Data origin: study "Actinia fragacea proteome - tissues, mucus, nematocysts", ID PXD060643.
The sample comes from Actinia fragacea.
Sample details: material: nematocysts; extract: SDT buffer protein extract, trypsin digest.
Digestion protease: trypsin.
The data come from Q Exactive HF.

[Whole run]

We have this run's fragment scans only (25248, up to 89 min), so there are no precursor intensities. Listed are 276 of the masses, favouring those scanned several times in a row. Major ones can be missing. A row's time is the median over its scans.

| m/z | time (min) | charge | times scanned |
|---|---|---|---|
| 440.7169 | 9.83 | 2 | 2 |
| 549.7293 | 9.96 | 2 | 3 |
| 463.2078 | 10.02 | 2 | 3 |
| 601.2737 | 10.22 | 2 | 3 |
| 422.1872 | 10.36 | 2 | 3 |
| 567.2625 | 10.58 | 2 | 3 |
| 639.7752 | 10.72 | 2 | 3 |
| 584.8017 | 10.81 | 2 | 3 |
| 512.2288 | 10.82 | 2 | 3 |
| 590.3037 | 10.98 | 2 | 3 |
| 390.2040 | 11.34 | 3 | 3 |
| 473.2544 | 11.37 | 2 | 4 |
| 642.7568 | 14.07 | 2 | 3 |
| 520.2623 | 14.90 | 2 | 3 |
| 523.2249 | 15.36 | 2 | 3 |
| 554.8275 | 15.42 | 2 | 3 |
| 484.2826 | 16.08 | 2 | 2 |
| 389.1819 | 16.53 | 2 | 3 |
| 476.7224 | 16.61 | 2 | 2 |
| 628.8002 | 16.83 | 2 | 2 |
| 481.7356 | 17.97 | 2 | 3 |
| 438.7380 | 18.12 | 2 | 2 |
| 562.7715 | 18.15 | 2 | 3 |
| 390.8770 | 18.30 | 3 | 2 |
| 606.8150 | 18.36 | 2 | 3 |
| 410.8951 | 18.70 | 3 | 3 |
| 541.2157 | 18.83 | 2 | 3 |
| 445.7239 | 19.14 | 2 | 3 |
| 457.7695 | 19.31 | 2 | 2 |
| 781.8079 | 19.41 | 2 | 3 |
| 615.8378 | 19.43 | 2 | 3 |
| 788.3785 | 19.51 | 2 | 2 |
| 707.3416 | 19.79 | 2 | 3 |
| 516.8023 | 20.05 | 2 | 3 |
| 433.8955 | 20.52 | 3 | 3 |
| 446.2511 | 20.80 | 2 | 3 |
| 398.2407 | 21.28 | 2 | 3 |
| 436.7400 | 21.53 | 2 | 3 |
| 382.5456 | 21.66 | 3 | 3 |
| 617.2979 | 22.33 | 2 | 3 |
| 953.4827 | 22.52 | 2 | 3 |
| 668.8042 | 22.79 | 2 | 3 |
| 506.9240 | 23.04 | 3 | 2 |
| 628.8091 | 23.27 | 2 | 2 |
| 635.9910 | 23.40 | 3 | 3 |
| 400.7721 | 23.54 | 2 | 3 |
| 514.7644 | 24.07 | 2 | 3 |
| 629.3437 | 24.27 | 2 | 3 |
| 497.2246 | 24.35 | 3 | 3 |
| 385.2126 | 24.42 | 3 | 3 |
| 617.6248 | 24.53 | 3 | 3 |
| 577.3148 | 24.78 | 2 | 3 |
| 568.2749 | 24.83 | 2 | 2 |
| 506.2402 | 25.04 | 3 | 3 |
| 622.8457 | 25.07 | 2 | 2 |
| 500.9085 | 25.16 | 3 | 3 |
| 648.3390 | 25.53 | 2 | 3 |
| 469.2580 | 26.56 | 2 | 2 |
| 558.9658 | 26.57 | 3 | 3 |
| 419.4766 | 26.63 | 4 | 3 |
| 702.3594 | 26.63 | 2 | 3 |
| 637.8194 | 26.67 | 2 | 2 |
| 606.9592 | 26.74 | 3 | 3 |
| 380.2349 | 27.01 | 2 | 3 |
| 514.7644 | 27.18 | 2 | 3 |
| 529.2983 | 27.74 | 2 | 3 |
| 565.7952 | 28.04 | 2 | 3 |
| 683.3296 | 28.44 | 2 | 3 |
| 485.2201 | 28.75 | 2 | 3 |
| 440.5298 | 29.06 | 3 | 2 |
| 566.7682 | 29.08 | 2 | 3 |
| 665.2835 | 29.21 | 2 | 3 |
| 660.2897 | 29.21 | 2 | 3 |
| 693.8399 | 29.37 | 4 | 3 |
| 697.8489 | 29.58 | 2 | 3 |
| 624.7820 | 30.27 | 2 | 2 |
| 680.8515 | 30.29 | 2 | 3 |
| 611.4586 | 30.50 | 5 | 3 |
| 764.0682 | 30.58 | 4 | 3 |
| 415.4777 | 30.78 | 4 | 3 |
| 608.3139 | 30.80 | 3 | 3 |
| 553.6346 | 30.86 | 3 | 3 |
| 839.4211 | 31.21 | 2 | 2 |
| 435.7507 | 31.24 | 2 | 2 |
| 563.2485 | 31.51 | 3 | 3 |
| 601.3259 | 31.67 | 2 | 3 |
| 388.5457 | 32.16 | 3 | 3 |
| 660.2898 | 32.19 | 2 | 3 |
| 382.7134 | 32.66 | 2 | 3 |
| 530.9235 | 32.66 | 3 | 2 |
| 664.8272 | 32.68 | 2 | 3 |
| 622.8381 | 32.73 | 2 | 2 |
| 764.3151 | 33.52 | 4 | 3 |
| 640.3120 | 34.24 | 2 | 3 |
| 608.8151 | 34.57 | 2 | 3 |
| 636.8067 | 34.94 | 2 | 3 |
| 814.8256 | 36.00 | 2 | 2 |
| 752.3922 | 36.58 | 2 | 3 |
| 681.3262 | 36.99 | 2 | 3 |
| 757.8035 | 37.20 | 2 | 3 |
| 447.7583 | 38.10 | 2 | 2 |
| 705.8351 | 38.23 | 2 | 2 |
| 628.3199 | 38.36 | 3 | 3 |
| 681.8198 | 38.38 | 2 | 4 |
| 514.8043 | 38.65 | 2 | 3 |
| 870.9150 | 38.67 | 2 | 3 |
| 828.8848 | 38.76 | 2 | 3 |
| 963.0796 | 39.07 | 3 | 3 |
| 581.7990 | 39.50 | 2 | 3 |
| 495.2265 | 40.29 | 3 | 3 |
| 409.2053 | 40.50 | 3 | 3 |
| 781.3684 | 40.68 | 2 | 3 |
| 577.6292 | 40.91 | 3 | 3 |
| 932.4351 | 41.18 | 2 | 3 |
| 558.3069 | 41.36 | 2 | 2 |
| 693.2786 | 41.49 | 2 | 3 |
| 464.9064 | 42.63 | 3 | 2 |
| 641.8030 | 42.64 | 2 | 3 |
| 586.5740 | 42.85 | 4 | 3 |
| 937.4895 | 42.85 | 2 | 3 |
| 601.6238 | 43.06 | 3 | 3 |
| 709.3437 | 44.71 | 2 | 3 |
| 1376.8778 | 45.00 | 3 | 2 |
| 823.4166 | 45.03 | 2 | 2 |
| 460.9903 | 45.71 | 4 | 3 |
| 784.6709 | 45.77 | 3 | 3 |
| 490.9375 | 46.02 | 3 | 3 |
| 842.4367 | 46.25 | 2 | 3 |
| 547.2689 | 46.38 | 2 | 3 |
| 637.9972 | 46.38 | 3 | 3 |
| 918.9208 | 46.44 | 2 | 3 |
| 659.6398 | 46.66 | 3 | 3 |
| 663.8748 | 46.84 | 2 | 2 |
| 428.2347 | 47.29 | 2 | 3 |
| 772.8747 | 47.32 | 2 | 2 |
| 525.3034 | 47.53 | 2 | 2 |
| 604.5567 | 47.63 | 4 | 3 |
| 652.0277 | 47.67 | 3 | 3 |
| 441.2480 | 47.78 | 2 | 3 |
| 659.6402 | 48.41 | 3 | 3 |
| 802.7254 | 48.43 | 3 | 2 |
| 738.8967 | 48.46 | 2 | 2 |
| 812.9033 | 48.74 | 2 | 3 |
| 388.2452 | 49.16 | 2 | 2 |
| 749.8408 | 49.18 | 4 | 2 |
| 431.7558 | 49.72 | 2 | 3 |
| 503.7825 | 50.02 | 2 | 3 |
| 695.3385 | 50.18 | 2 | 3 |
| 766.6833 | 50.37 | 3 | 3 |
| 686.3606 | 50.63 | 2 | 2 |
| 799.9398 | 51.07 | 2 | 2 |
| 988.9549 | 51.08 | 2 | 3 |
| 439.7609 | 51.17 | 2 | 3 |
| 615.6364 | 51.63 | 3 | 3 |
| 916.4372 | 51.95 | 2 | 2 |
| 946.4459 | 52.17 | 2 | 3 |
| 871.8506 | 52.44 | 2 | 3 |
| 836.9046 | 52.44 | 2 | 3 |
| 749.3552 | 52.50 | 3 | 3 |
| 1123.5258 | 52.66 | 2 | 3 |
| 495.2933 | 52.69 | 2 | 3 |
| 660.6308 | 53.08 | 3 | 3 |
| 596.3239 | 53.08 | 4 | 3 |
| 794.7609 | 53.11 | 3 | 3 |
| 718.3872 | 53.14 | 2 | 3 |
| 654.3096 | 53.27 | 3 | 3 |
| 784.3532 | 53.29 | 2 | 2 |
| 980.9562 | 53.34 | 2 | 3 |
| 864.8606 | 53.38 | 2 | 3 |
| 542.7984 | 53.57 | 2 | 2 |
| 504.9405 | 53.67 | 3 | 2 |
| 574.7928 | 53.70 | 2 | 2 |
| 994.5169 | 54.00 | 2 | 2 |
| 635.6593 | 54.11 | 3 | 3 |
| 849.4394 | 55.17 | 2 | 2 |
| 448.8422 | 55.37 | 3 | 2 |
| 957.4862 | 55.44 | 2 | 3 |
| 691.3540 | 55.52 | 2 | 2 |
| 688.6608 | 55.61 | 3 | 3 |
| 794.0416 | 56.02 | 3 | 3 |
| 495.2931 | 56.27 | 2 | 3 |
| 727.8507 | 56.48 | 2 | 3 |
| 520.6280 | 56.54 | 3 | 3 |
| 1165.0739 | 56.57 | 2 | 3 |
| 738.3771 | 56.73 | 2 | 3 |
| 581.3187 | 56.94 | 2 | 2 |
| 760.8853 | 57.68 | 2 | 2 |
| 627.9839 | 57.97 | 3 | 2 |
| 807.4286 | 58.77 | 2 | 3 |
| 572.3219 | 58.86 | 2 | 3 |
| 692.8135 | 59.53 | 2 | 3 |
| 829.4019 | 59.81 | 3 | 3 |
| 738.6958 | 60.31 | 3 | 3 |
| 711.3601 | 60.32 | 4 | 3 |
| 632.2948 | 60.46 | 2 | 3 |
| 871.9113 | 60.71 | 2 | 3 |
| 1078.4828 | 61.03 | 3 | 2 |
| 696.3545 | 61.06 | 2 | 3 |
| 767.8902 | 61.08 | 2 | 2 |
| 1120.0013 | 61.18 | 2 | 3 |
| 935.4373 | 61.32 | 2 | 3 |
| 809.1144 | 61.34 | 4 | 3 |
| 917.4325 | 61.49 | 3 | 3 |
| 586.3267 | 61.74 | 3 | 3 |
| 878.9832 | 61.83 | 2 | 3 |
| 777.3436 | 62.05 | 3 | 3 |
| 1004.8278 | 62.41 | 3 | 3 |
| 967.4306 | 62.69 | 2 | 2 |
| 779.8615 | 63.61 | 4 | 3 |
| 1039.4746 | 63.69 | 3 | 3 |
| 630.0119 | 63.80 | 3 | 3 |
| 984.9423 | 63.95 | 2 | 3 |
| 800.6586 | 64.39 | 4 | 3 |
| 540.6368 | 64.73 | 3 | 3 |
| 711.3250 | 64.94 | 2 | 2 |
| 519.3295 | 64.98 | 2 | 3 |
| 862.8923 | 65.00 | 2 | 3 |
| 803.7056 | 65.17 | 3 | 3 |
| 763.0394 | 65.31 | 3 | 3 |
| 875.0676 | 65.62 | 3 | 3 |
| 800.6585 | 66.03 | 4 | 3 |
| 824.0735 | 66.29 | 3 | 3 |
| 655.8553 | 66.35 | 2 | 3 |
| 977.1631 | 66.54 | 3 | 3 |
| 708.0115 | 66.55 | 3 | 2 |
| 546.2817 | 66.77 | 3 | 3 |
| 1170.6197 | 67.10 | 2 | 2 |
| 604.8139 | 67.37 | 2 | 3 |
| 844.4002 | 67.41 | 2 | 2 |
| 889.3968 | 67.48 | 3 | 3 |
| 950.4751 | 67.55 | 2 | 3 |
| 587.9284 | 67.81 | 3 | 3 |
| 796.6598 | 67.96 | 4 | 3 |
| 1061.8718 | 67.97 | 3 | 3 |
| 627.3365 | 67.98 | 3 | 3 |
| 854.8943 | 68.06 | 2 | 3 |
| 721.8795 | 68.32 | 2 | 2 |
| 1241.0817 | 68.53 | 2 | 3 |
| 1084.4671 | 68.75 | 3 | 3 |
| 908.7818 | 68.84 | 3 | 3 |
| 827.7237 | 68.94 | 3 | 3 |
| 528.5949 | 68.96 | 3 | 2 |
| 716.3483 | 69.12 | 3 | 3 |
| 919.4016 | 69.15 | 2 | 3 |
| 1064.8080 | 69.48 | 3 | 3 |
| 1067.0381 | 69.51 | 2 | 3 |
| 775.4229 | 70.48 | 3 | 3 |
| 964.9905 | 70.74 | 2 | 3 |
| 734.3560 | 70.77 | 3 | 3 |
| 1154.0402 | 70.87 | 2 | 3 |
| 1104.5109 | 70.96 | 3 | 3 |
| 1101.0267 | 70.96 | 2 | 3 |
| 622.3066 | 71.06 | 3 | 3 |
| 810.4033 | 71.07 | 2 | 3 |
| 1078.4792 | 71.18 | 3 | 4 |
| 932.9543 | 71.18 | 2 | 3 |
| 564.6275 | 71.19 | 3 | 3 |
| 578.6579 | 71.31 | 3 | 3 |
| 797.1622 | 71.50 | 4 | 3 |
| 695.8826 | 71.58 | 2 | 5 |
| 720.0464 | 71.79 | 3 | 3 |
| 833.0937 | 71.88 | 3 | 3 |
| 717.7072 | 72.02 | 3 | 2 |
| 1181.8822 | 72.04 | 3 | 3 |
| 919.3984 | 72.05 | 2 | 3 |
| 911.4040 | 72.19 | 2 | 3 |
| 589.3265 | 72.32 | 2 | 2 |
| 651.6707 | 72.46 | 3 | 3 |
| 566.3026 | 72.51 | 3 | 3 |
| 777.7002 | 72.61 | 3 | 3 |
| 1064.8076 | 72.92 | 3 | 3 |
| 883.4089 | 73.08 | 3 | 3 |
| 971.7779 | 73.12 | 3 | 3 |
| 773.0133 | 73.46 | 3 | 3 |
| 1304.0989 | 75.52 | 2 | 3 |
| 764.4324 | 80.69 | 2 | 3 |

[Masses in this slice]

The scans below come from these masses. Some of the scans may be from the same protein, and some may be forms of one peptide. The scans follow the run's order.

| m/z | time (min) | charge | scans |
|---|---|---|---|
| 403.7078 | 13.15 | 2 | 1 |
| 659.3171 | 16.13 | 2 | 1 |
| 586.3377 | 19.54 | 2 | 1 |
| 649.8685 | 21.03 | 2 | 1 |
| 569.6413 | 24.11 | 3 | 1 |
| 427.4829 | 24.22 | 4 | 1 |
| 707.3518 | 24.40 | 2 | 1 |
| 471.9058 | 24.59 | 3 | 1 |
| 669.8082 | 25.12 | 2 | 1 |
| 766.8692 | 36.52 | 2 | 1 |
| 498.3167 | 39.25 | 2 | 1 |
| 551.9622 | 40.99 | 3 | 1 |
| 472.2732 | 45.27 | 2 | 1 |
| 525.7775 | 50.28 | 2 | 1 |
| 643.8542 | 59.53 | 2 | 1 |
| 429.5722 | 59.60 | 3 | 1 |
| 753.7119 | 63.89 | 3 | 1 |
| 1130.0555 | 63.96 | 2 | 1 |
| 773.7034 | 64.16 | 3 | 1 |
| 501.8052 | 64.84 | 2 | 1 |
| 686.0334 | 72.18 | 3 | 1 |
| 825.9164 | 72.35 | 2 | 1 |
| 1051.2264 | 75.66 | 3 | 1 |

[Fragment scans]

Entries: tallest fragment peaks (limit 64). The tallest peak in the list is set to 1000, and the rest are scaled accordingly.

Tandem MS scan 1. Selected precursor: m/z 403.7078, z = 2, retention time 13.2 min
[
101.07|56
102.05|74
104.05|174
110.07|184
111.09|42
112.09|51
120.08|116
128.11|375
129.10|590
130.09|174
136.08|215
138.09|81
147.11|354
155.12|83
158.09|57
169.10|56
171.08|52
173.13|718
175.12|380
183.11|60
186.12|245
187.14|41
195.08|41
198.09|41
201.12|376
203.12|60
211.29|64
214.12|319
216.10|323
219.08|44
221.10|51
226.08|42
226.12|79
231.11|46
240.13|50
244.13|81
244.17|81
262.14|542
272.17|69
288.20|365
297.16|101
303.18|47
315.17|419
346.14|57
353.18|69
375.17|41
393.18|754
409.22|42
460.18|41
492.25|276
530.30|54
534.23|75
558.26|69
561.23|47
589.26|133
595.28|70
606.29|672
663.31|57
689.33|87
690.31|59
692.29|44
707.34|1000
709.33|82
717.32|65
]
Ions assigned: y6 = 707.34 | y3 = 393.18 | a2 = 173.13 | y5 = 606.29 | y1-H2O = 129.10 | y2 = 262.14 | b3 = 315.17 | b2 = 201.12 | y1 = 147.11 | internal TN = 216.10 | internal NV = 214.12 | y4 = 492.25 | internal NV-CO = 186.12 | immonium M = 104.05 | y1-NH3 = 130.09 | y5-NH3 = 589.26 | b3-H2O = 297.16 | y6-H2O = 689.33 | y2-H2O = 244.13 | internal VM-CO = 203.12 | b2-H2O = 183.11 | y6-NH3 = 690.31 | internal VMD = 346.14 | internal VM = 231.11 | internal TN-H2O = 198.09 | y3-H2O = 375.17
Top hit: VTNVMDK
Est. probability: 99%
Source protein: Dolichyl-diphosphooligosaccharide--protein glycosyltransferase subunit 2 (LOC116290094, A0A6P8HJS3, Actinia tenebrosa)

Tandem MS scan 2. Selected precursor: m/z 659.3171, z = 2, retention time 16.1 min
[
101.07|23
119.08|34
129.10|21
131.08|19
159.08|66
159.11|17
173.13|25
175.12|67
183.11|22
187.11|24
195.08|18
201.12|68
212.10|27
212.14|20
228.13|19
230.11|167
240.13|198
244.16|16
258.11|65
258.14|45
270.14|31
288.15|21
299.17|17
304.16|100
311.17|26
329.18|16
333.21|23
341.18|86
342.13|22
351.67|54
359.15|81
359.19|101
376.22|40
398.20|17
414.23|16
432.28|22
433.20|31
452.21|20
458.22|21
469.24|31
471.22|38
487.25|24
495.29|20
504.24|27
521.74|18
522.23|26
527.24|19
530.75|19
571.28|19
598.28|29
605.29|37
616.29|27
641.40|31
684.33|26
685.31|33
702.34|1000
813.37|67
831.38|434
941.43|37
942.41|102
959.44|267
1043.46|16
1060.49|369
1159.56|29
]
Ions assigned: no ion series assigned
Top hit: none found

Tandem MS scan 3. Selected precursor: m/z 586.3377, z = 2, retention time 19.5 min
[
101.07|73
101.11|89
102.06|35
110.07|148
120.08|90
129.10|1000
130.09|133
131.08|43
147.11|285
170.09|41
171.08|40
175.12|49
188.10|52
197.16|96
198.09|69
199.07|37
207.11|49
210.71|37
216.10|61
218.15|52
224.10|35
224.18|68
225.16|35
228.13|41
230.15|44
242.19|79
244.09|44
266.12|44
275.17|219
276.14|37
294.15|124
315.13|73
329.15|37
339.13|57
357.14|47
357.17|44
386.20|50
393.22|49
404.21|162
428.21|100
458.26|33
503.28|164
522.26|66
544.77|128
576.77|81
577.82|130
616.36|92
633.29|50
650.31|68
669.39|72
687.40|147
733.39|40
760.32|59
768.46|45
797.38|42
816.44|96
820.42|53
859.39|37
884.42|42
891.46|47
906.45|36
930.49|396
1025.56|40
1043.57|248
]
Ions assigned: y1-H2O = 129.10 | y9 = 930.49 | y1 = 147.11 | y10 = 1043.57 | y3 = 275.17 | y5 = 503.28 | y4 = 404.21 | y7 = 687.40 | y1-NH3 = 130.09 | prec-NH3(2+) = 577.82 | internal LNEA = 428.21 | y8 = 816.44 | y6 = 616.36 | a1 = 101.11 | b2 = 242.19 | internal NEA = 315.13 | b6 = 669.39 | b2-H2O = 224.18 | internal NE-CO = 216.10 | y2 = 218.15 | y4-H2O = 386.20 | b7 = 768.46 | internal NE = 244.09 | internal LNE = 357.17 | internal LN = 228.13 | b10 = 1025.56 | immonium E = 102.06 | b2-NH3 = 225.16
Top hit: KLNEAIVEGAK
Est. probability: 99%
Source protein: Dolichyl-diphosphooligosaccharide--protein glycosyltransferase subunit 2 (LOC116290094, A0A6P8HJS3, Actinia tenebrosa)

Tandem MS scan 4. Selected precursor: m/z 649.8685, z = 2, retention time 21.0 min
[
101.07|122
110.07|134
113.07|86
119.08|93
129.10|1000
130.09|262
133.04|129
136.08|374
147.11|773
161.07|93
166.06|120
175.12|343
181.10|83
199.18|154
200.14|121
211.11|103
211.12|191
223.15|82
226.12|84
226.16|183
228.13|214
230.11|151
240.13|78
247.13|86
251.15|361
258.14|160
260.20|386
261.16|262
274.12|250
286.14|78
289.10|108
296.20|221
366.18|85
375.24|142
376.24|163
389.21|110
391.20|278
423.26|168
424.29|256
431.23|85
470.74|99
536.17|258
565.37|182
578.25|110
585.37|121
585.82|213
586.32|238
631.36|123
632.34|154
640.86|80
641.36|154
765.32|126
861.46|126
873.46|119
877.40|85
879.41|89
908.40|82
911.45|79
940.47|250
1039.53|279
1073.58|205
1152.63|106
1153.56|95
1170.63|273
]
Ions assigned: y1-H2O = 129.10 | y1 = 147.11 | y2 = 260.20 | b9 = 1039.53 | y10 = 1170.63 | y1-NH3 = 130.09 | b8 = 940.47 | y10(2+) M+1 = 586.32 | y10(2+) = 585.82 | y9 = 1073.58 | b2 = 226.16 | prec-NH3(2+) = 641.36 | immonium Q = 101.07 | y7 = 873.46 | b10 = 1152.63 | b8(2+) = 470.74 | prec-H2O(2+) = 640.86
Top hit: KPSIQEEQVIK
Est. probability: 99%
Source protein: Dolichyl-diphosphooligosaccharide--protein glycosyltransferase subunit 2 (LOC116290094, A0A6P8HJS3, Actinia tenebrosa)

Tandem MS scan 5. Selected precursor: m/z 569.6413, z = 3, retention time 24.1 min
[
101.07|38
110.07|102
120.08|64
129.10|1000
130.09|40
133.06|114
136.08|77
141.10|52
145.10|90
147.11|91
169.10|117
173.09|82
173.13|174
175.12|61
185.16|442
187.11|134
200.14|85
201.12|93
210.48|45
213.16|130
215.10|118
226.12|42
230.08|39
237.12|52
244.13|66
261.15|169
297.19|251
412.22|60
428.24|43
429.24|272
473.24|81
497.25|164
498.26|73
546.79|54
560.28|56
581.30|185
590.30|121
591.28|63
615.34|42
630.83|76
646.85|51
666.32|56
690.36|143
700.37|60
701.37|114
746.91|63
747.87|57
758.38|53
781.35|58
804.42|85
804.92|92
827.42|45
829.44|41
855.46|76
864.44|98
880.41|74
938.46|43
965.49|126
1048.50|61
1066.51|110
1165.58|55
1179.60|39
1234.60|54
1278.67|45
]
Ions assigned: y1-H2O = 129.10 | y10-H2O(2+) = 581.30 | y12(2+) = 690.36 | a2 = 187.11 | y10(2+) = 590.30 | b2 = 215.10 | immonium H = 110.07 | y14(2+) M+1 = 804.92 | y1 = 147.11 | y14(2+) = 804.42 | y13(2+) = 746.91 | b10-NH3(2+) = 560.28 | y11(2+) = 646.85 | y1-NH3 = 130.09 | y10 = 1179.60
Top hit: VDLSLVDKEHSHTVK
Est. probability: 90%
Source protein: Dolichyl-diphosphooligosaccharide--protein glycosyltransferase subunit 2 (LOC116290094, A0A6P8HJS3, Actinia tenebrosa)

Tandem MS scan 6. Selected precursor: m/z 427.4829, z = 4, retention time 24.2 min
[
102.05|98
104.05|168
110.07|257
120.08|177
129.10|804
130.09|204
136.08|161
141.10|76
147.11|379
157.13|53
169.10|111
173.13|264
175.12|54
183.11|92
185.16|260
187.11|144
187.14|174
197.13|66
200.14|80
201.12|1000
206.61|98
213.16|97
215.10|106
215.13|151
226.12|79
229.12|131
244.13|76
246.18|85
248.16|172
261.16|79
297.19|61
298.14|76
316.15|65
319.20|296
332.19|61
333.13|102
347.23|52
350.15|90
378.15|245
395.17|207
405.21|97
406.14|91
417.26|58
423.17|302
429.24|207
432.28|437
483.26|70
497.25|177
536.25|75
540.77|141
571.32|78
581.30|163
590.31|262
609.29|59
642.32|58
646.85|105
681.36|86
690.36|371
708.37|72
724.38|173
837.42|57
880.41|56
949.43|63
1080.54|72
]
Same neutral mass as scan 5, at another charge and at about the same time. Recurring here: scan 5's b2, y1, y10(2+), y11(2+) and y12(2+).
Ions assigned: y1-H2O = 129.10 | y1 = 147.11 | y12(2+) = 690.36 | y10(2+) = 590.31 | immonium H = 110.07 | y1-NH3 = 130.09 | b7-H2O = 724.38 | y10-H2O(2+) = 581.30 | a2 = 187.11 | y9(2+) = 540.77 | b2 = 215.10 | y11(2+) = 646.85 | immonium E = 102.05 | y12-H2O(2+) = 681.36 | y2 = 246.18 | y5 = 571.32 | internal DLS-H2O = 298.14 | y9 = 1080.54 | y6 = 708.37 | y8(2+) = 483.26 | internal DLS = 316.15 | y7 = 837.42 | y3 = 347.23
Top hit: VDLSLVDKEHSHTVK
Est. probability: 99%
Source protein: Dolichyl-diphosphooligosaccharide--protein glycosyltransferase subunit 2 (LOC116290094, A0A6P8HJS3, Actinia tenebrosa)

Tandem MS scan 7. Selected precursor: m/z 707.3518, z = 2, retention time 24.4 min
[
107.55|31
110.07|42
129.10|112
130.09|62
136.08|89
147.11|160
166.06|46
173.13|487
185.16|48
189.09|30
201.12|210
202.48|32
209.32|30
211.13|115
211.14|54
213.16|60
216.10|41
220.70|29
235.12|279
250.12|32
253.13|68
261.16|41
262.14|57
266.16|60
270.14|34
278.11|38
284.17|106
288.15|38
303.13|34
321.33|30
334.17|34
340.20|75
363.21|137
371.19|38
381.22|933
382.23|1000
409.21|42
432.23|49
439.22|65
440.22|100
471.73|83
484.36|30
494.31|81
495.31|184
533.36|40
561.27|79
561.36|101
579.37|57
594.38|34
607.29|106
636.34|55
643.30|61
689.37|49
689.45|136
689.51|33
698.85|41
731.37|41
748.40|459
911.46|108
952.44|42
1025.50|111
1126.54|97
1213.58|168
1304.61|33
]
Ions assigned: a2 = 173.13 | y6 = 748.40 | b2 = 201.12 | y10 = 1213.58 | y1 = 147.11 | y1-H2O = 129.10 | y8 = 1025.50 | y7 = 911.46 | y10(2+) = 607.29 | y9 = 1126.54 | immonium Y = 136.08 | internal PNK = 340.20 | y1-NH3 = 130.09 | y2 = 262.14 | y3 = 409.21 | y6-NH3 = 731.37 | b3 = 288.15 | b4-H2O = 371.19 | internal STN = 303.13 | b3-H2O = 270.14
Top hit: SLSTNYPNKFDK
Est. probability: 99%
Source protein: Dolichyl-diphosphooligosaccharide--protein glycosyltransferase subunit 2 (LOC116290094, A0A6P8HJS3, Actinia tenebrosa)

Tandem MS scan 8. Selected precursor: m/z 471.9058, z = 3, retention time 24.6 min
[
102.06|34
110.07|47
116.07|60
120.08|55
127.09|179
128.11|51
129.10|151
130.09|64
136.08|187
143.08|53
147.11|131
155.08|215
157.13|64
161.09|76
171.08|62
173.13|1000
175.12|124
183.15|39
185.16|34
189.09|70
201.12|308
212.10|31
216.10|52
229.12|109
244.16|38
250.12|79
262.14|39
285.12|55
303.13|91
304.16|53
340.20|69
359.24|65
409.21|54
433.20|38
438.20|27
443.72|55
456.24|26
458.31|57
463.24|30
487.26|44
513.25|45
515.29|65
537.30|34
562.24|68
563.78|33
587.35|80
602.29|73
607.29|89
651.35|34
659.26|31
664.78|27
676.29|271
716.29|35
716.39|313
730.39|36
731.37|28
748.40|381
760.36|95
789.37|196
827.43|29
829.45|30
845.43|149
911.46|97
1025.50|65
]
The same neutral mass as scan 7, at another charge and at about the same time. Shared peaks include that scan's b2, y1, y2, y3, y6, y7, y8 and y10(2+).
Ions assigned: a2 = 173.13 | y6 = 748.40 | b2 = 201.12 | immonium Y = 136.08 | y1-H2O = 129.10 | y1 = 147.11 | y7 = 911.46 | internal STN = 303.13 | y10(2+) = 607.29 | internal ST-CO = 161.09 | internal PNKFD = 602.29 | internal ST = 189.09 | internal PNK = 340.20 | y8 = 1025.50 | y1-NH3 = 130.09 | internal ST-H2O = 171.08 | immonium F = 120.08 | internal STN-H2O = 285.12 | y3 = 409.21 | internal TN = 216.10 | y8(2+) = 513.25 | internal PNKF = 487.26 | y2 = 262.14 | y6-H2O = 730.39 | y5 = 651.35 | y4 = 537.30 | y9(2+) = 563.78 | internal PN = 212.10 | y6-NH3 = 731.37 | y7(2+) = 456.24
Top hit: SLSTNYPNKFDK
Est. probability: 99%
Source protein: Dolichyl-diphosphooligosaccharide--protein glycosyltransferase subunit 2 (LOC116290094, A0A6P8HJS3, Actinia tenebrosa)
Probable co-eluting peptide: VEEEVALR, charge 2, m/z 472.76; its peaks: y1 = 175.12 | b2 = 229.12 | y3 = 359.24 | y4 = 458.31 | y5 = 587.35 | y6 = 716.39 | y7 = 845.43

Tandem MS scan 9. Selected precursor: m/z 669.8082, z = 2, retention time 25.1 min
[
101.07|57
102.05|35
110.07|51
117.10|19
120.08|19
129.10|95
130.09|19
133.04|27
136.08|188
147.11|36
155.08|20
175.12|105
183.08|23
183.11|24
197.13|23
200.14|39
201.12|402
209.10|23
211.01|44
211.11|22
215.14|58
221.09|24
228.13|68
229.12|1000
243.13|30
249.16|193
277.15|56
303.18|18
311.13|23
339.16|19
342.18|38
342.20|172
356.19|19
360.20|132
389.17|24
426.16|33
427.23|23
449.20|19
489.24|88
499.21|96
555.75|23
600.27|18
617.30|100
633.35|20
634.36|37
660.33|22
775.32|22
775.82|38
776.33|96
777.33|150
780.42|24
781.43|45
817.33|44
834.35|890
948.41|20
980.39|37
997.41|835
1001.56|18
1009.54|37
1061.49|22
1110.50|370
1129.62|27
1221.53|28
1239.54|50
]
Ions assigned: b2 = 229.12 | y7 = 834.35 | y8 = 997.41 | a2 = 201.12 | y9 = 1110.50 | internal IY-CO = 249.16 | immonium Y = 136.08 | b3 = 342.20 | y6 = 777.33 | y3 = 360.20 | y1 = 175.12 | y5 = 617.30 | y8(2+) = 499.21 | y4 = 489.24 | internal EI-CO = 215.14 | immonium Q = 101.07 | internal IY = 277.15 | y10 = 1239.54 | y7-NH3 = 817.33 | y8-NH3 = 980.39 | immonium E = 102.05 | internal EI = 243.13 | y10-H2O = 1221.53 | immonium C(cam) = 133.04 | internal YG = 221.09 | y6(2+) = 389.17 | y9(2+) = 555.75 | b2-H2O = 211.11 | y2 = 303.18 | y5-NH3 = 600.27
Top hit: VEIYGC[Carbamidomethyl]QEGQR
Est. probability: 99%
Source protein: Uncharacterized protein LOC116289133 (LOC116289133, A0A6P8H652, Actinia tenebrosa)

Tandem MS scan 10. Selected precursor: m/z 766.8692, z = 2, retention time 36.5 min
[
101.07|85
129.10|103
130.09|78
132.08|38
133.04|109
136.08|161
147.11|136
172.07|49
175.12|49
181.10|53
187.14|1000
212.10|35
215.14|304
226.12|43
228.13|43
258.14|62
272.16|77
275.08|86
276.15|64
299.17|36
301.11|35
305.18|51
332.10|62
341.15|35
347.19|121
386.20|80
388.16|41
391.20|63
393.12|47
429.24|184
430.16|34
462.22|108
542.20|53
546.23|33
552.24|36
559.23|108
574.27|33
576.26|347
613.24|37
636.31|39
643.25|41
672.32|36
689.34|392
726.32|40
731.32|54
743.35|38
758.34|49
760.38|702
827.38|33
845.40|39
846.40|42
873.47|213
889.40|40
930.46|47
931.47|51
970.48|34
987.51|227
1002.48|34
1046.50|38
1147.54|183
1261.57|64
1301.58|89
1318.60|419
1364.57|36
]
Ions assigned: a2 = 187.14 | y7 = 760.38 | y12 = 1318.60 | y6 = 689.34 | y5 = 576.26 | b2 = 215.14 | y9 = 987.51 | y8 = 873.47 | y10 = 1147.54 | y1 = 147.11 | y3 = 347.19 | immonium C(cam) = 133.04 | y5-NH3 = 559.23 | y4 = 462.22 | y1-H2O = 129.10 | y12-NH3 = 1301.58 | internal NC[Carbamidomethyl] = 275.08 | b4 = 386.20 | y1-NH3 = 130.09 | b3 = 272.16 | y2 = 276.15 | y11 = 1261.57 | internal GNC[Carbamidomethyl] = 332.10 | y2-H2O = 258.14 | internal GN = 172.07 | internal NL = 228.13 | internal C[Carbamidomethyl]NL = 388.16 | b6-NH3 = 643.25 | y7-NH3 = 743.35 | internal NLA = 299.17 | y6-NH3 = 672.32 | internal NDA = 301.11 | internal NDAE = 430.16 | y9-NH3 = 970.48 | b5 = 546.23 | y10(2+) = 574.27
Top hit: TLGNC[Carbamidomethyl]NLALNDAEK
Est. probability: 99%
Source protein: Dolichyl-diphosphooligosaccharide--protein glycosyltransferase subunit 2 (LOC116290094, A0A6P8HJS3, Actinia tenebrosa)

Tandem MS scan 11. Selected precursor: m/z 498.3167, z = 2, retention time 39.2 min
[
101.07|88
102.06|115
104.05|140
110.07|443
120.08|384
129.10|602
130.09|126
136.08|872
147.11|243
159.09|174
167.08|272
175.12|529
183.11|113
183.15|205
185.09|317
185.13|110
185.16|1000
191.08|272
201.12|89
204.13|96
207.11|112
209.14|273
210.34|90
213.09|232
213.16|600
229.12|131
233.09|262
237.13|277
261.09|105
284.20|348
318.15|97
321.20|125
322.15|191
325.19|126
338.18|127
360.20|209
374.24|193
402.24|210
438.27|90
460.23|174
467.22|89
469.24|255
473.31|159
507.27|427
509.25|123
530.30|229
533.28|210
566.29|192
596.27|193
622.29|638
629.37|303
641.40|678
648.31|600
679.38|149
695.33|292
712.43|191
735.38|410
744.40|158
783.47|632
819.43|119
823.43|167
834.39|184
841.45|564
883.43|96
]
Ions assigned: a2 = 185.16 | y7 = 641.40 | y9 = 783.47 | y1-H2O = 129.10 | b2 = 213.16 | b3 = 284.20 | y1 = 147.11 | y4 = 374.24 | y8 = 712.43 | y5 = 473.31 | y1-NH3 = 130.09 | internal PAVG = 325.19 | y7(2+) = 321.20 | y2 = 204.13 | internal PAVGI = 438.27
Top hit: VLAAPAVGIGK
Est. probability: 99%
Source protein: Probable 2-oxoglutarate dehydrogenase E1 component DHKTD1, mitochondrial (LOC116286237, A0A6P8H766, Actinia tenebrosa)
Probable co-eluting peptide: HVETEVKNPLPDVQNIR, charge 4, m/z 497.77; its peaks: y1 = 175.12 | b2 = 237.13 | y3 = 402.24 | b4 = 467.22 | y4 = 530.30 | b5 = 596.27 | y5 = 629.37 | b6 = 695.33 | y6 = 744.40 | b7 = 823.43 | y7 = 841.45

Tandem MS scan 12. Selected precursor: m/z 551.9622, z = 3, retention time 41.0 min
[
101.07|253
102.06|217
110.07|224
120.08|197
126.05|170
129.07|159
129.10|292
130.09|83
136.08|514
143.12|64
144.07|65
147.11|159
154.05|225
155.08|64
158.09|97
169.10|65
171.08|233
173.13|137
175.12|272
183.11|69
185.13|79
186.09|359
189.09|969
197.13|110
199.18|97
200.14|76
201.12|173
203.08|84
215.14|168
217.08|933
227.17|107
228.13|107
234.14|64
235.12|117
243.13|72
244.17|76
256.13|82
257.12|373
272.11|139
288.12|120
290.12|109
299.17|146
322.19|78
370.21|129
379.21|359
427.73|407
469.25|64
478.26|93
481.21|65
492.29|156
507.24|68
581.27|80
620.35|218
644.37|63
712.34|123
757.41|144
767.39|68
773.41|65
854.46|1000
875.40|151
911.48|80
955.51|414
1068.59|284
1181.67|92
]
Ions assigned: y7 = 854.46 | a2 = 189.09 | b2 = 217.08 | y8 = 955.51 | y7(2+) = 427.73 | internal AGQ = 257.12 | y6(2+) = 379.21 | internal GQ = 186.09 | y9 = 1068.59 | y1 = 175.12 | immonium Q = 101.07 | immonium H = 110.07 | y5 = 620.35 | immonium E = 102.06 | immonium F = 120.08 | internal LT = 215.14 | internal AG = 129.07 | y4 = 492.29 | internal GQL = 299.17 | y6 = 757.41 | internal AGQL = 370.21 | b3 = 288.12 | internal PH = 235.12 | internal LT-H2O = 197.13 | internal LL = 227.17 | y1-NH3 = 158.09 | internal LL-CO = 199.18 | y8(2+) = 478.26 | y10 = 1181.67 | y8-H2O(2+) = 469.25
Top hit: SEAGQLLTPHQAFVR
Est. probability: 99%
Source protein: Dolichyl-diphosphooligosaccharide--protein glycosyltransferase subunit 2 (LOC116290094, A0A6P8HJS3, Actinia tenebrosa)

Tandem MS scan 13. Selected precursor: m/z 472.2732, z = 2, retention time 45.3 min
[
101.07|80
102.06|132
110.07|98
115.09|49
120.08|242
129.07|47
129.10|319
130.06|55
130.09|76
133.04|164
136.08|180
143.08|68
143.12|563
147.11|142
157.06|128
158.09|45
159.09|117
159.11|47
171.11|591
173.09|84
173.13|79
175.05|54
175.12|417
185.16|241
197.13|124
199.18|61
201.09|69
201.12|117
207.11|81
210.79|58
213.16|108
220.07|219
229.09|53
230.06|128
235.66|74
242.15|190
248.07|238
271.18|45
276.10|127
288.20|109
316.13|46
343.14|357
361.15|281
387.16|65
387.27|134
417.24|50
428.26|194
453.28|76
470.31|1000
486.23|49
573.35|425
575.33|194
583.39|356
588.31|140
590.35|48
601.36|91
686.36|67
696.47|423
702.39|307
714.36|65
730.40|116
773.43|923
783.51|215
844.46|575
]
Ions assigned: y6 = 773.43 | b2 = 171.11 | y7 = 844.46 | a2 = 143.12 | y4 = 573.35 | y1 = 175.12 | y5 = 702.39 | b3 = 242.15 | y3 = 387.27 | immonium E = 102.06 | immonium W = 159.09 | y2 = 288.20 | internal AEW = 387.16 | internal AEWV = 486.23 | y2-NH3 = 271.18 | y1-NH3 = 158.09
Top hit: VAAEWVLR
Est. probability: 99%
Source protein: ATP synthase subunit s, mitochondrial-like isoform X1 (LOC116304221, A0A6P8IUG5, Actinia tenebrosa)
Probable co-eluting peptide: C[Carbamidomethyl]SLLPVVR, charge 2, m/z 472.27; its peaks: b2 = 248.07 | b3 = 361.15 | y4 = 470.31 | y5 = 583.39 | y6 = 696.47 | y7 = 783.51

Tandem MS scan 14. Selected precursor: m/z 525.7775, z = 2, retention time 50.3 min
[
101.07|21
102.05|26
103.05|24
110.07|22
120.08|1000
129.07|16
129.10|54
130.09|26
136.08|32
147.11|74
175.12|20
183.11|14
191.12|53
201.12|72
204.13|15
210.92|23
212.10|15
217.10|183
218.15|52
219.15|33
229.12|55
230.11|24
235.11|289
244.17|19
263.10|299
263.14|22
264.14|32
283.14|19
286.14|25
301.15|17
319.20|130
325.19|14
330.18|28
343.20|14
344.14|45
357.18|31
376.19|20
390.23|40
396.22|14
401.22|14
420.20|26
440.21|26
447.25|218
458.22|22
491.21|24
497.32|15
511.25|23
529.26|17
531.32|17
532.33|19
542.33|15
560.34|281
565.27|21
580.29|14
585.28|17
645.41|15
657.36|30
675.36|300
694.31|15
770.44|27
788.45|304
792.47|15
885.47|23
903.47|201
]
Ions assigned: immonium F = 120.08 | y8 = 788.45 | y7 = 675.36 | b2 = 263.10 | a2 = 235.11 | y6 = 560.34 | y5 = 447.25 | y9 = 903.47 | y3 = 319.20 | y1 = 147.11 | y2-NH3 = 201.12 | internal DL = 229.12 | y1-H2O = 129.10 | y2 = 218.15 | internal DLD = 344.14 | y4 = 390.23 | internal DLGA = 357.18 | y7-H2O = 657.36 | y8-H2O = 770.44 | y1-NH3 = 130.09 | internal DLG = 286.14 | internal GAT = 230.11 | b4 = 491.21 | y9-H2O = 885.47 | internal GA-CO = 101.07 | b3 = 376.19 | internal GATA = 301.15 | internal GA = 129.07 | internal GAT-H2O = 212.10 | y6-H2O = 542.33 | internal LGAT = 343.20
Top hit: FDLDLGATAK
Est. probability: 99%
Source protein: Dolichyl-diphosphooligosaccharide--protein glycosyltransferase subunit 2 (LOC116290094, A0A6P8HJS3, Actinia tenebrosa)

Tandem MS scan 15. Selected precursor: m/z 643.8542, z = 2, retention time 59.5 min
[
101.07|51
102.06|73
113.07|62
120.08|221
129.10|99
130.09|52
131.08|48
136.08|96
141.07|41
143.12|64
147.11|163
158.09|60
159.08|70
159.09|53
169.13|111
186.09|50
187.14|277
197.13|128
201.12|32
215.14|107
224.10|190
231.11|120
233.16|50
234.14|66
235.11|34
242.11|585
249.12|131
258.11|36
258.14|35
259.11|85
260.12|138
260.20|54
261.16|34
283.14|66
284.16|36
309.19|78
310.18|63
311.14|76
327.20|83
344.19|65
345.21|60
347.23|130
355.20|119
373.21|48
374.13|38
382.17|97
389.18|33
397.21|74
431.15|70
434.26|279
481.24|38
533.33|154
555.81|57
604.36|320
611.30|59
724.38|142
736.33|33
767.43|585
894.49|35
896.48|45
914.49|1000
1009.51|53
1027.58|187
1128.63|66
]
Ions assigned: y8 = 914.49 | b3-H2O = 242.11 | y7 = 767.43 | y6 = 604.36 | y4 = 434.26 | internal TI-CO = 187.14 | immonium F = 120.08 | y9 = 1027.58 | y1 = 147.11 | y5 = 533.33 | b3 = 260.12 | y3 = 347.23 | internal TI-H2O = 197.13 | b4-H2O = 355.20 | internal TI = 215.14 | y1-H2O = 129.10 | internal FYA = 382.17 | immonium Y = 136.08 | internal FY = 311.14 | b2 = 159.08 | internal FY-CO = 283.14 | y10 = 1128.63 | a4 = 345.21 | y10-H2O(2+) = 555.81 | y2 = 260.20 | y1-NH3 = 130.09 | internal IF-CO = 233.16 | a2 = 131.08 | b4 = 373.21 | y8-H2O = 896.48 | b2-H2O = 141.07 | internal FYAV = 481.24 | internal AVS = 258.14 | internal YA = 235.11 | internal IF = 261.16 | internal SL = 201.12
Top hit: ASTIFYAVSSLK
Est. probability: 99%
Source protein: Dolichyl-diphosphooligosaccharide--protein glycosyltransferase subunit 2 (LOC116290094, A0A6P8HJS3, Actinia tenebrosa)

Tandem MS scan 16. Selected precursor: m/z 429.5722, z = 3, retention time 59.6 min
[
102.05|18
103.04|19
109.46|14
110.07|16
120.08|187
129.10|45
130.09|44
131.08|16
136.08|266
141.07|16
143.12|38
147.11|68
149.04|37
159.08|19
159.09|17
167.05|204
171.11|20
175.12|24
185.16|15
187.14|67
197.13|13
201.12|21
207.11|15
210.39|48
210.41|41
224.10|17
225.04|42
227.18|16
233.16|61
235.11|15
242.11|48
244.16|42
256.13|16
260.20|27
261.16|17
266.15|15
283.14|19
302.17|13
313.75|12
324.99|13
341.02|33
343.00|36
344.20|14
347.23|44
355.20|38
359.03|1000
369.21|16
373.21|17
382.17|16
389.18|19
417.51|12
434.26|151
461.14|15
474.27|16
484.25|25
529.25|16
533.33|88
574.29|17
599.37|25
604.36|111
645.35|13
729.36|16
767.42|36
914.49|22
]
Same neutral mass as scan 15, at another charge and at about the same time. Shared peaks include that scan's y1, y2, y3, y4, y5, y6, y7 and y8.
Ions assigned: immonium Y = 136.08 | immonium F = 120.08 | y4 = 434.26 | y6 = 604.36 | y5 = 533.33 | y1 = 147.11 | b3-H2O = 242.11 | y1-H2O = 129.10 | y1-NH3 = 130.09 | y3 = 347.23 | b4-H2O = 355.20 | y7 = 767.42 | y2 = 260.20 | y8 = 914.49 | b2 = 159.08 | b4 = 373.21 | a2 = 131.08 | internal FYA = 382.17 | b2-H2O = 141.07 | internal STI = 302.17
Top hit: ASTIFYAVSSLK
Est. probability: 99%
Source protein: Dolichyl-diphosphooligosaccharide--protein glycosyltransferase subunit 2 (LOC116290094, A0A6P8HJS3, Actinia tenebrosa)

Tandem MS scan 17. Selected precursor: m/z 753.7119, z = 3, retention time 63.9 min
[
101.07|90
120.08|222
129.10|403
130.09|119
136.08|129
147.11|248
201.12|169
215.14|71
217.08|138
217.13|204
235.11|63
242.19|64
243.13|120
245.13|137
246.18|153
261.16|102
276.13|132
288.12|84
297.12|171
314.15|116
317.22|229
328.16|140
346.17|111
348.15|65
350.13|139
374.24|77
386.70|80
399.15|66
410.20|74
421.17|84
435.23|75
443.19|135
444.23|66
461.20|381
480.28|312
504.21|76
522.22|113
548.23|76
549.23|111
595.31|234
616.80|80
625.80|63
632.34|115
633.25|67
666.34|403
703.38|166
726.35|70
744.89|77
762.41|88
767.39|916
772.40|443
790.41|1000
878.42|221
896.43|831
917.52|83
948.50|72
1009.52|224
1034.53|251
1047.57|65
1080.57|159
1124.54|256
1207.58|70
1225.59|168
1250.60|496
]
Ions assigned: b7 = 790.41 | y7 = 767.39 | y8 = 896.43 | b11 = 1250.60 | b7-H2O = 772.40 | y1-H2O = 129.10 | y6 = 666.34 | internal PFTD = 461.20 | y4 = 480.28 | y10 = 1124.54 | b9 = 1034.53 | y1 = 147.11 | y5 = 595.31 | y3 = 317.22 | y9 = 1009.52 | immonium F = 120.08 | y8-H2O = 878.42 | internal PF-CO = 217.13 | y11 = 1225.59 | b6 = 703.38 | y2 = 246.18 | internal PFT-H2O = 328.16 | internal ADY = 350.13 | internal TD = 217.08 | internal PF = 245.13 | internal FQ = 276.13 | immonium Y = 136.08 | internal LE = 243.13 | y1-NH3 = 130.09 | b5 = 632.34 | internal PFT = 346.17 | immonium Q = 101.07 | a7 = 762.41 | internal ADYA = 421.17 | internal TAD = 288.12 | b11-H2O(2+) = 616.80 | b7-H2O(2+) = 386.70 | b8-H2O(2+) = 435.23 | internal LE-CO = 215.14 | y11-H2O = 1207.58 | y13-H2O(2+) = 726.35 | b8(2+) = 444.23 | b2 = 242.19 | b11(2+) = 625.80 | internal YA = 235.11
Top hit: KIFQDASPFTDLETADYAVK
Est. probability: 99%
Source protein: Dolichyl-diphosphooligosaccharide--protein glycosyltransferase subunit 2 (LOC116290094, A0A6P8HJS3, Actinia tenebrosa)

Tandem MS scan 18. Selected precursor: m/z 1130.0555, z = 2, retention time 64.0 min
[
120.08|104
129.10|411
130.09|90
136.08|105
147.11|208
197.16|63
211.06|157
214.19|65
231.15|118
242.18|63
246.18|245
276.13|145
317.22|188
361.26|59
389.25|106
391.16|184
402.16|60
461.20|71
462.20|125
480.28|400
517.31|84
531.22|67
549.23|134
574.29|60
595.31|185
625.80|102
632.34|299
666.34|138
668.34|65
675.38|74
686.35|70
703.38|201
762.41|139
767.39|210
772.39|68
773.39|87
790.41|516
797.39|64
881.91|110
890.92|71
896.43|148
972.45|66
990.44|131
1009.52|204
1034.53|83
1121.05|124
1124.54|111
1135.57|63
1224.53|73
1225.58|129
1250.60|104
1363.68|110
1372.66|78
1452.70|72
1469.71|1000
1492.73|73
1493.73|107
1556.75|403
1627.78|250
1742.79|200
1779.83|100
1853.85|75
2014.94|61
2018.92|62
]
The same neutral mass as scan 17, in a different charge state and at about the same time. The peaks in common include that scan's y4, y5, y6, y7, y8, y9, y10 and y11.
Ions assigned: y13 = 1469.71 | b7 = 790.41 | y1-H2O = 129.10 | y14 = 1556.75 | y4 = 480.28 | b5 = 632.34 | y15 = 1627.78 | y2 = 246.18 | y7 = 767.39 | y1 = 147.11 | y9 = 1009.52 | b6 = 703.38 | y16 = 1742.79 | y3 = 317.22 | y5 = 595.31 | internal FQD = 391.16 | y8 = 896.43 | internal FQ = 276.13 | a7 = 762.41 | y6 = 666.34 | y11 = 1225.58 | internal FQDA = 462.20 | prec-H2O(2+) = 1121.05 | y10 = 1124.54 | b12 = 1363.68 | b16-NH3(2+) = 881.91 | b13 M+1 = 1493.73 | b3 = 389.25 | immonium Y = 136.08 | immonium F = 120.08 | b11 = 1250.60 | b11(2+) = 625.80 | b16 = 1779.83 | y1-NH3 = 130.09 | b7-NH3 = 773.39 | b4 = 517.31 | b9 = 1034.53 | y12 = 1372.66 | y17-NH3 = 1853.85 | a6 = 675.38 | b13 = 1492.73 | y13-NH3 = 1452.70 | internal PFTD = 461.20 | b6-NH3 = 686.35 | b7-H2O = 772.39 | a2 = 214.19 | b14(2+) = 797.39 | b2 = 242.18 | b10 = 1135.57 | internal QDAS = 402.16 | internal PFTDL = 574.29 | a3 = 361.26
Top hit: KIFQDASPFTDLETADYAVK
Est. probability: 90%
Source protein: Dolichyl-diphosphooligosaccharide--protein glycosyltransferase subunit 2 (LOC116290094, A0A6P8HJS3, Actinia tenebrosa)

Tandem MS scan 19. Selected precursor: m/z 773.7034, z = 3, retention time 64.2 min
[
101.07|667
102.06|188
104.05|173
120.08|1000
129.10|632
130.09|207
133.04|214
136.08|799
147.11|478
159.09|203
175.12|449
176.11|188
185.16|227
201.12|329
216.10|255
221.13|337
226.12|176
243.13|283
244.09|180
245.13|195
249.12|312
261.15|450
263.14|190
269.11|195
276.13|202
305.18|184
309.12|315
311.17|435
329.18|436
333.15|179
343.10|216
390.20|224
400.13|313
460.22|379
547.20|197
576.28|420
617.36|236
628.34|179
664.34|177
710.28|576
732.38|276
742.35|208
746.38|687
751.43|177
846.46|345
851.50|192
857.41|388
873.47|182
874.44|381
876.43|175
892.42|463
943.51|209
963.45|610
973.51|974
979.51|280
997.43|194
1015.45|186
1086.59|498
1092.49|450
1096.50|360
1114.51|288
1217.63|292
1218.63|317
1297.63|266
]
Ions assigned: immonium Y = 136.08 | y8 = 963.45 | y7 = 892.42 | y9 = 1092.49 | y1 = 175.12 | b10-H2O = 1096.50 | a2 = 201.12 | b10 = 1114.51 | y6 = 732.38 | y5 = 617.36 | immonium C(cam) = 133.04 | b6 = 742.35 | b9-H2O = 997.43 | immonium E = 102.06 | b9 = 1015.45
Top hit: LDYNHVGESVIEAC[Carbamidomethyl]DESLLR
Est. probability: 90%
Source protein: Dual serine/threonine and tyrosine protein kinase (LOC116307815, A0A6P8J871, Actinia tenebrosa)

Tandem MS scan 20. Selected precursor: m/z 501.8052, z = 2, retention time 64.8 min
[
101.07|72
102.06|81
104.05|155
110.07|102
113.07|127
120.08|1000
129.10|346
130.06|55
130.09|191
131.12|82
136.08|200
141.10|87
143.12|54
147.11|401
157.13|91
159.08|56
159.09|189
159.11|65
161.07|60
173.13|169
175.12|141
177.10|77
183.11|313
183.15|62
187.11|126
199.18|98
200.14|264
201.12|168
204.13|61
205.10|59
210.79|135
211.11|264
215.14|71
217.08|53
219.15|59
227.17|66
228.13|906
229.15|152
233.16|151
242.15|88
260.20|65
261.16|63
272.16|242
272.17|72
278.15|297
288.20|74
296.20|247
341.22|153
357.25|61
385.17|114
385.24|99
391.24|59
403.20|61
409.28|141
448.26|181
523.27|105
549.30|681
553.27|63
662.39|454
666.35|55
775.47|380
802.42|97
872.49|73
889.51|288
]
Ions assigned: b2 = 228.13 | y5 = 549.30 | y6 = 662.39 | y1 = 147.11 | y7 = 775.47 | y1-H2O = 129.10 | y2 = 278.15 | y8 = 889.51 | a2 = 200.14 | b2-NH3 = 211.11 | internal LTG = 272.16 | y1-NH3 = 130.09 | y4 = 448.26 | immonium M = 104.05 | b3 = 341.22 | internal LLTG = 385.24 | internal LL-CO = 199.18 | y8-NH3 = 872.49 | internal LT = 215.14 | internal LL = 227.17 | internal TGLM = 403.20 | y3 = 391.24 | internal TG = 159.08
Top hit: LNLLTGLMK
Est. probability: 99%
Source protein: Probable 2-oxoglutarate dehydrogenase E1 component DHKTD1, mitochondrial (LOC116286237, A0A6P8H766, Actinia tenebrosa)

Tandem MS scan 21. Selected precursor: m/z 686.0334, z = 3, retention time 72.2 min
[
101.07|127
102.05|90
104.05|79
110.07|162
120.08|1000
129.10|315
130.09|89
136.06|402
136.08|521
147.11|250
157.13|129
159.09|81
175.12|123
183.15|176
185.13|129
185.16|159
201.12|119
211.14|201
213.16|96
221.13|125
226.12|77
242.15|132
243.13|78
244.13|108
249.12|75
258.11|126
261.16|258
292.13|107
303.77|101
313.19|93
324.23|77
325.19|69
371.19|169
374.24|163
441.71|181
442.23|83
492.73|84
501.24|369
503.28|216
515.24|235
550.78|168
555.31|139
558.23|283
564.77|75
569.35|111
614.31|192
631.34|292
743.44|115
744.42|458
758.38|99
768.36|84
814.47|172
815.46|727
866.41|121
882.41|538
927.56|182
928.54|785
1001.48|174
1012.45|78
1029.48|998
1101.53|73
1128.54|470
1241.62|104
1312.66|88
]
Ions assigned: immonium F = 120.08 | b8 = 1029.48 | y8 = 928.54 | y7 = 815.46 | b7 = 882.41 | immonium Y = 136.08 | b9 = 1128.54 | y6 = 744.42 | y1-H2O = 129.10 | y5 = 631.34 | b4 = 558.23 | y2 = 261.16 | y1 = 147.11 | b8(2+) = 515.24 | y4 = 503.28 | internal PI = 211.14 | y5-NH3 = 614.31 | b7(2+) = 441.71 | internal PI-CO = 183.15 | a8 = 1001.48 | internal LQE = 371.19 | y3 = 374.24 | immonium H = 110.07 | internal VL-CO = 185.16 | internal LQ = 242.15 | internal LA-CO = 157.13 | internal LA = 185.13 | immonium Q = 101.07 | internal QE = 258.11 | y2-NH3 = 244.13 | b2 = 292.13 | b10 = 1241.62 | internal VL = 213.16 | internal ALQ = 313.19 | immonium E = 102.05 | y1-NH3 = 130.09 | b11 = 1312.66 | b6 = 768.36 | internal ALQE = 442.23 | internal EL = 243.13 | b8-NH3 = 1012.45 | b9(2+) = 564.77 | internal PIN = 325.19
Top hit: YQEHPINFVLALQELNK
Est. probability: 99%
Source protein: Signal transducer and activator of transcription (LOC116286281, A0A6P8H7A5, Actinia tenebrosa)

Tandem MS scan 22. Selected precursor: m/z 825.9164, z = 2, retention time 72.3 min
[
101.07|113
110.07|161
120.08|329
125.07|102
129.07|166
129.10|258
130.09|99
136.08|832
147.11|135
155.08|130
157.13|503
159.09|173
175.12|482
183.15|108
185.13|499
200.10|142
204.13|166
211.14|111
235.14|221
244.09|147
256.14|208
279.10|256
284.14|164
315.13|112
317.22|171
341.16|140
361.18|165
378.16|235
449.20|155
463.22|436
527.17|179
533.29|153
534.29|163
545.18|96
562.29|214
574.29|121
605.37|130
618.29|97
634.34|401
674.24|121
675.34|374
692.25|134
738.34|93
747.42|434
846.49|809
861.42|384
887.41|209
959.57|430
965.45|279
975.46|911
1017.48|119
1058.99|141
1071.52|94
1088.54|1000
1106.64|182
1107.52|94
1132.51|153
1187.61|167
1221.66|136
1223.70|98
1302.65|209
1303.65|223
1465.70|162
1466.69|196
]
Ions assigned: y8 = 846.49 | y7 = 747.42 | y9 = 959.57 | y6 = 634.34 | immonium F = 120.08 | y1-H2O = 129.10 | y10 = 1106.64 | b6-H2O = 527.17 | y3 = 317.22 | y2 = 204.13 | b2 = 129.07 | y5 = 533.29 | internal GAD = 244.09 | b3 = 200.10 | y11 = 1221.66 | y1 = 147.11 | b7 = 692.25 | b7-H2O = 674.24 | b10 = 1017.48 | a2 = 101.07 | b4 = 315.13 | y1-NH3 = 130.09 | b6 = 545.18
Top hit: AGADDDFIVITSELGK
Est. probability: 99%
Source protein: Dolichyl-diphosphooligosaccharide--protein glycosyltransferase subunit 2 (LOC116290094, A0A6P8HJS3, Actinia tenebrosa)

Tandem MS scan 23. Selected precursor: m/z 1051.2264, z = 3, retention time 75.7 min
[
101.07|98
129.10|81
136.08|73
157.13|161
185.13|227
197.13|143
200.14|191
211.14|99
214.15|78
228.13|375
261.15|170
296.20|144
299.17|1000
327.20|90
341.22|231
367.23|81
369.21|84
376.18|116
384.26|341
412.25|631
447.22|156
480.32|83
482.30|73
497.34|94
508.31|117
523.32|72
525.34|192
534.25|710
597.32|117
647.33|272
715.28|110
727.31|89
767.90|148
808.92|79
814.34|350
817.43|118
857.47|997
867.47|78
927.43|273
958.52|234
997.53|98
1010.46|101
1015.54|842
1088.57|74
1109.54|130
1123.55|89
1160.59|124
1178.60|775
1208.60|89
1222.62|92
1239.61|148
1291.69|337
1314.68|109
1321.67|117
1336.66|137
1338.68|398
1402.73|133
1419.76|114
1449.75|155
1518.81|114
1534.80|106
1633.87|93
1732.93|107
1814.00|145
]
Ions assigned: b3 = 299.17 | y8 = 857.47 | y10 = 1015.54 | y11 = 1178.60 | y5 = 534.25 | b4 = 412.25 | b12 = 1338.68 | internal LN = 228.13 | a4 = 384.26 | y12 = 1291.69 | y6 = 647.33 | y9 = 958.52 | internal LNI = 341.22 | b2 = 185.13 | b5 = 525.34 | internal LN-CO = 200.14 | y2 = 261.15 | a2 = 157.13 | y4 = 447.22 | b11 = 1239.61 | b14(2+) = 767.90 | y17 = 1814.00 | internal VPV = 296.20 | internal VP = 197.13 | y13-NH3 = 1402.73 | y11-H2O = 1160.59 | b15(2+) = 817.43 | b5-NH3 = 508.31 | internal PLISAD = 597.32 | y3 = 376.18 | y14 = 1518.81 | y13 = 1419.76 | b16 = 1732.93 | b14 = 1534.80 | internal PL = 211.14 | immonium Q = 101.07 | y10-H2O = 997.53 | a5 = 497.34 | b15 = 1633.87 | internal VVQ = 327.20 | internal GTPL = 369.21 | y1-H2O = 129.10 | b15-NH3(2+) = 808.92 | b20-H2O(2+) = 1088.57 | immonium Y = 136.08 | internal PLISA = 482.30 | internal PVVVQ = 523.32
Top hit: ALNILSNNDFHVPVVVQLYGTPLISADNK
Est. probability: 99%
Source protein: Dolichyl-diphosphooligosaccharide--protein glycosyltransferase subunit 2 (LOC116290094, A0A6P8HJS3, Actinia tenebrosa)

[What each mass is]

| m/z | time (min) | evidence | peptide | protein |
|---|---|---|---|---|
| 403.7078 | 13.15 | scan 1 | VTNVMDK | Dolichyl-diphosphooligosaccharide--protein glycosyltransferase subunit 2 (A0A6P8HJS3) |
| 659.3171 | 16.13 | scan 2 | no label | - |
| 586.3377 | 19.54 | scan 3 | KLNEAIVEGAK | Dolichyl-diphosphooligosaccharide--protein glycosyltransferase subunit 2 (A0A6P8HJS3) |
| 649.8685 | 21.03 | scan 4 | KPSIQEEQVIK | Dolichyl-diphosphooligosaccharide--protein glycosyltransferase subunit 2 (A0A6P8HJS3) |
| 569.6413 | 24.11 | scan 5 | VDLSLVDKEHSHTVK | Dolichyl-diphosphooligosaccharide--protein glycosyltransferase subunit 2 (A0A6P8HJS3) |
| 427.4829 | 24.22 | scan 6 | VDLSLVDKEHSHTVK | Dolichyl-diphosphooligosaccharide--protein glycosyltransferase subunit 2 (A0A6P8HJS3) |
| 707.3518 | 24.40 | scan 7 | SLSTNYPNKFDK | Dolichyl-diphosphooligosaccharide--protein glycosyltransferase subunit 2 (A0A6P8HJS3) |
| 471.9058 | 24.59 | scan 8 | SLSTNYPNKFDK | Dolichyl-diphosphooligosaccharide--protein glycosyltransferase subunit 2 (A0A6P8HJS3) |
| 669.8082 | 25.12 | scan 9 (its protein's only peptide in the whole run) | VEIYGC[Carbamidomethyl]QEGQR | Uncharacterized protein LOC116289133 (A0A6P8H652) (rests on one peptide) |
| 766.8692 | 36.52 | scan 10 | TLGNC[Carbamidomethyl]NLALNDAEK | Dolichyl-diphosphooligosaccharide--protein glycosyltransferase subunit 2 (A0A6P8HJS3) |
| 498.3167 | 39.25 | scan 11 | VLAAPAVGIGK | Probable 2-oxoglutarate dehydrogenase E1 component DHKTD1, mitochondrial (A0A6P8H766) |
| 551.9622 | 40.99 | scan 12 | SEAGQLLTPHQAFVR | Dolichyl-diphosphooligosaccharide--protein glycosyltransferase subunit 2 (A0A6P8HJS3) |
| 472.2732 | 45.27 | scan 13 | VAAEWVLR | ATP synthase subunit s, mitochondrial-like isoform X1 (A0A6P8IUG5) |
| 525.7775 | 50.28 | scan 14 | FDLDLGATAK | Dolichyl-diphosphooligosaccharide--protein glycosyltransferase subunit 2 (A0A6P8HJS3) |
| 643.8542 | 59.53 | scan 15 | ASTIFYAVSSLK | Dolichyl-diphosphooligosaccharide--protein glycosyltransferase subunit 2 (A0A6P8HJS3) |
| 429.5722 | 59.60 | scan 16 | ASTIFYAVSSLK | Dolichyl-diphosphooligosaccharide--protein glycosyltransferase subunit 2 (A0A6P8HJS3) |
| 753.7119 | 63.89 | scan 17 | KIFQDASPFTDLETADYAVK | Dolichyl-diphosphooligosaccharide--protein glycosyltransferase subunit 2 (A0A6P8HJS3) |
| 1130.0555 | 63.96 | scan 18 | KIFQDASPFTDLETADYAVK | Dolichyl-diphosphooligosaccharide--protein glycosyltransferase subunit 2 (A0A6P8HJS3) |
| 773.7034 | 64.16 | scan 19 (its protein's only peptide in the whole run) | LDYNHVGESVIEAC[Carbamidomethyl]DESLLR | Dual serine/threonine and tyrosine protein kinase (A0A6P8J871) (rests on one peptide) |
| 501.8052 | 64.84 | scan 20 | LNLLTGLMK | Probable 2-oxoglutarate dehydrogenase E1 component DHKTD1, mitochondrial (A0A6P8H766) |
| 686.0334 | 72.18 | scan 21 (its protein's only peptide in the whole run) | YQEHPINFVLALQELNK | Signal transducer and activator of transcription (A0A6P8H7A5) (rests on one peptide) |
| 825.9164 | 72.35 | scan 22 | AGADDDFIVITSELGK | Dolichyl-diphosphooligosaccharide--protein glycosyltransferase subunit 2 (A0A6P8HJS3) |
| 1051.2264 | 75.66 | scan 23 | ALNILSNNDFHVPVVVQLYGTPLISADNK | Dolichyl-diphosphooligosaccharide--protein glycosyltransferase subunit 2 (A0A6P8HJS3) |

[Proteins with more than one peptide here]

- Scans 1, 3, 4, 5, 6, 7, 8, 10, 12, 14, 15, 16, 17, 18, 22 and 23: 12 peptides of Dolichyl-diphosphooligosaccharide--protein glycosyltransferase subunit 2 (LOC116290094, A0A6P8HJS3, Actinia tenebrosa). These scans cover residues 37-56, 96-132, 225-235, 258-286, 292-298, 326-341, 399-425, 443-457 and 481-490 of its 652 residues.
- Scans 11 and 20: 2 peptides of Probable 2-oxoglutarate dehydrogenase E1 component DHKTD1, mitochondrial (LOC116286237, A0A6P8H766, Actinia tenebrosa). These scans cover residues 237-245 and 900-910 of its 927 residues.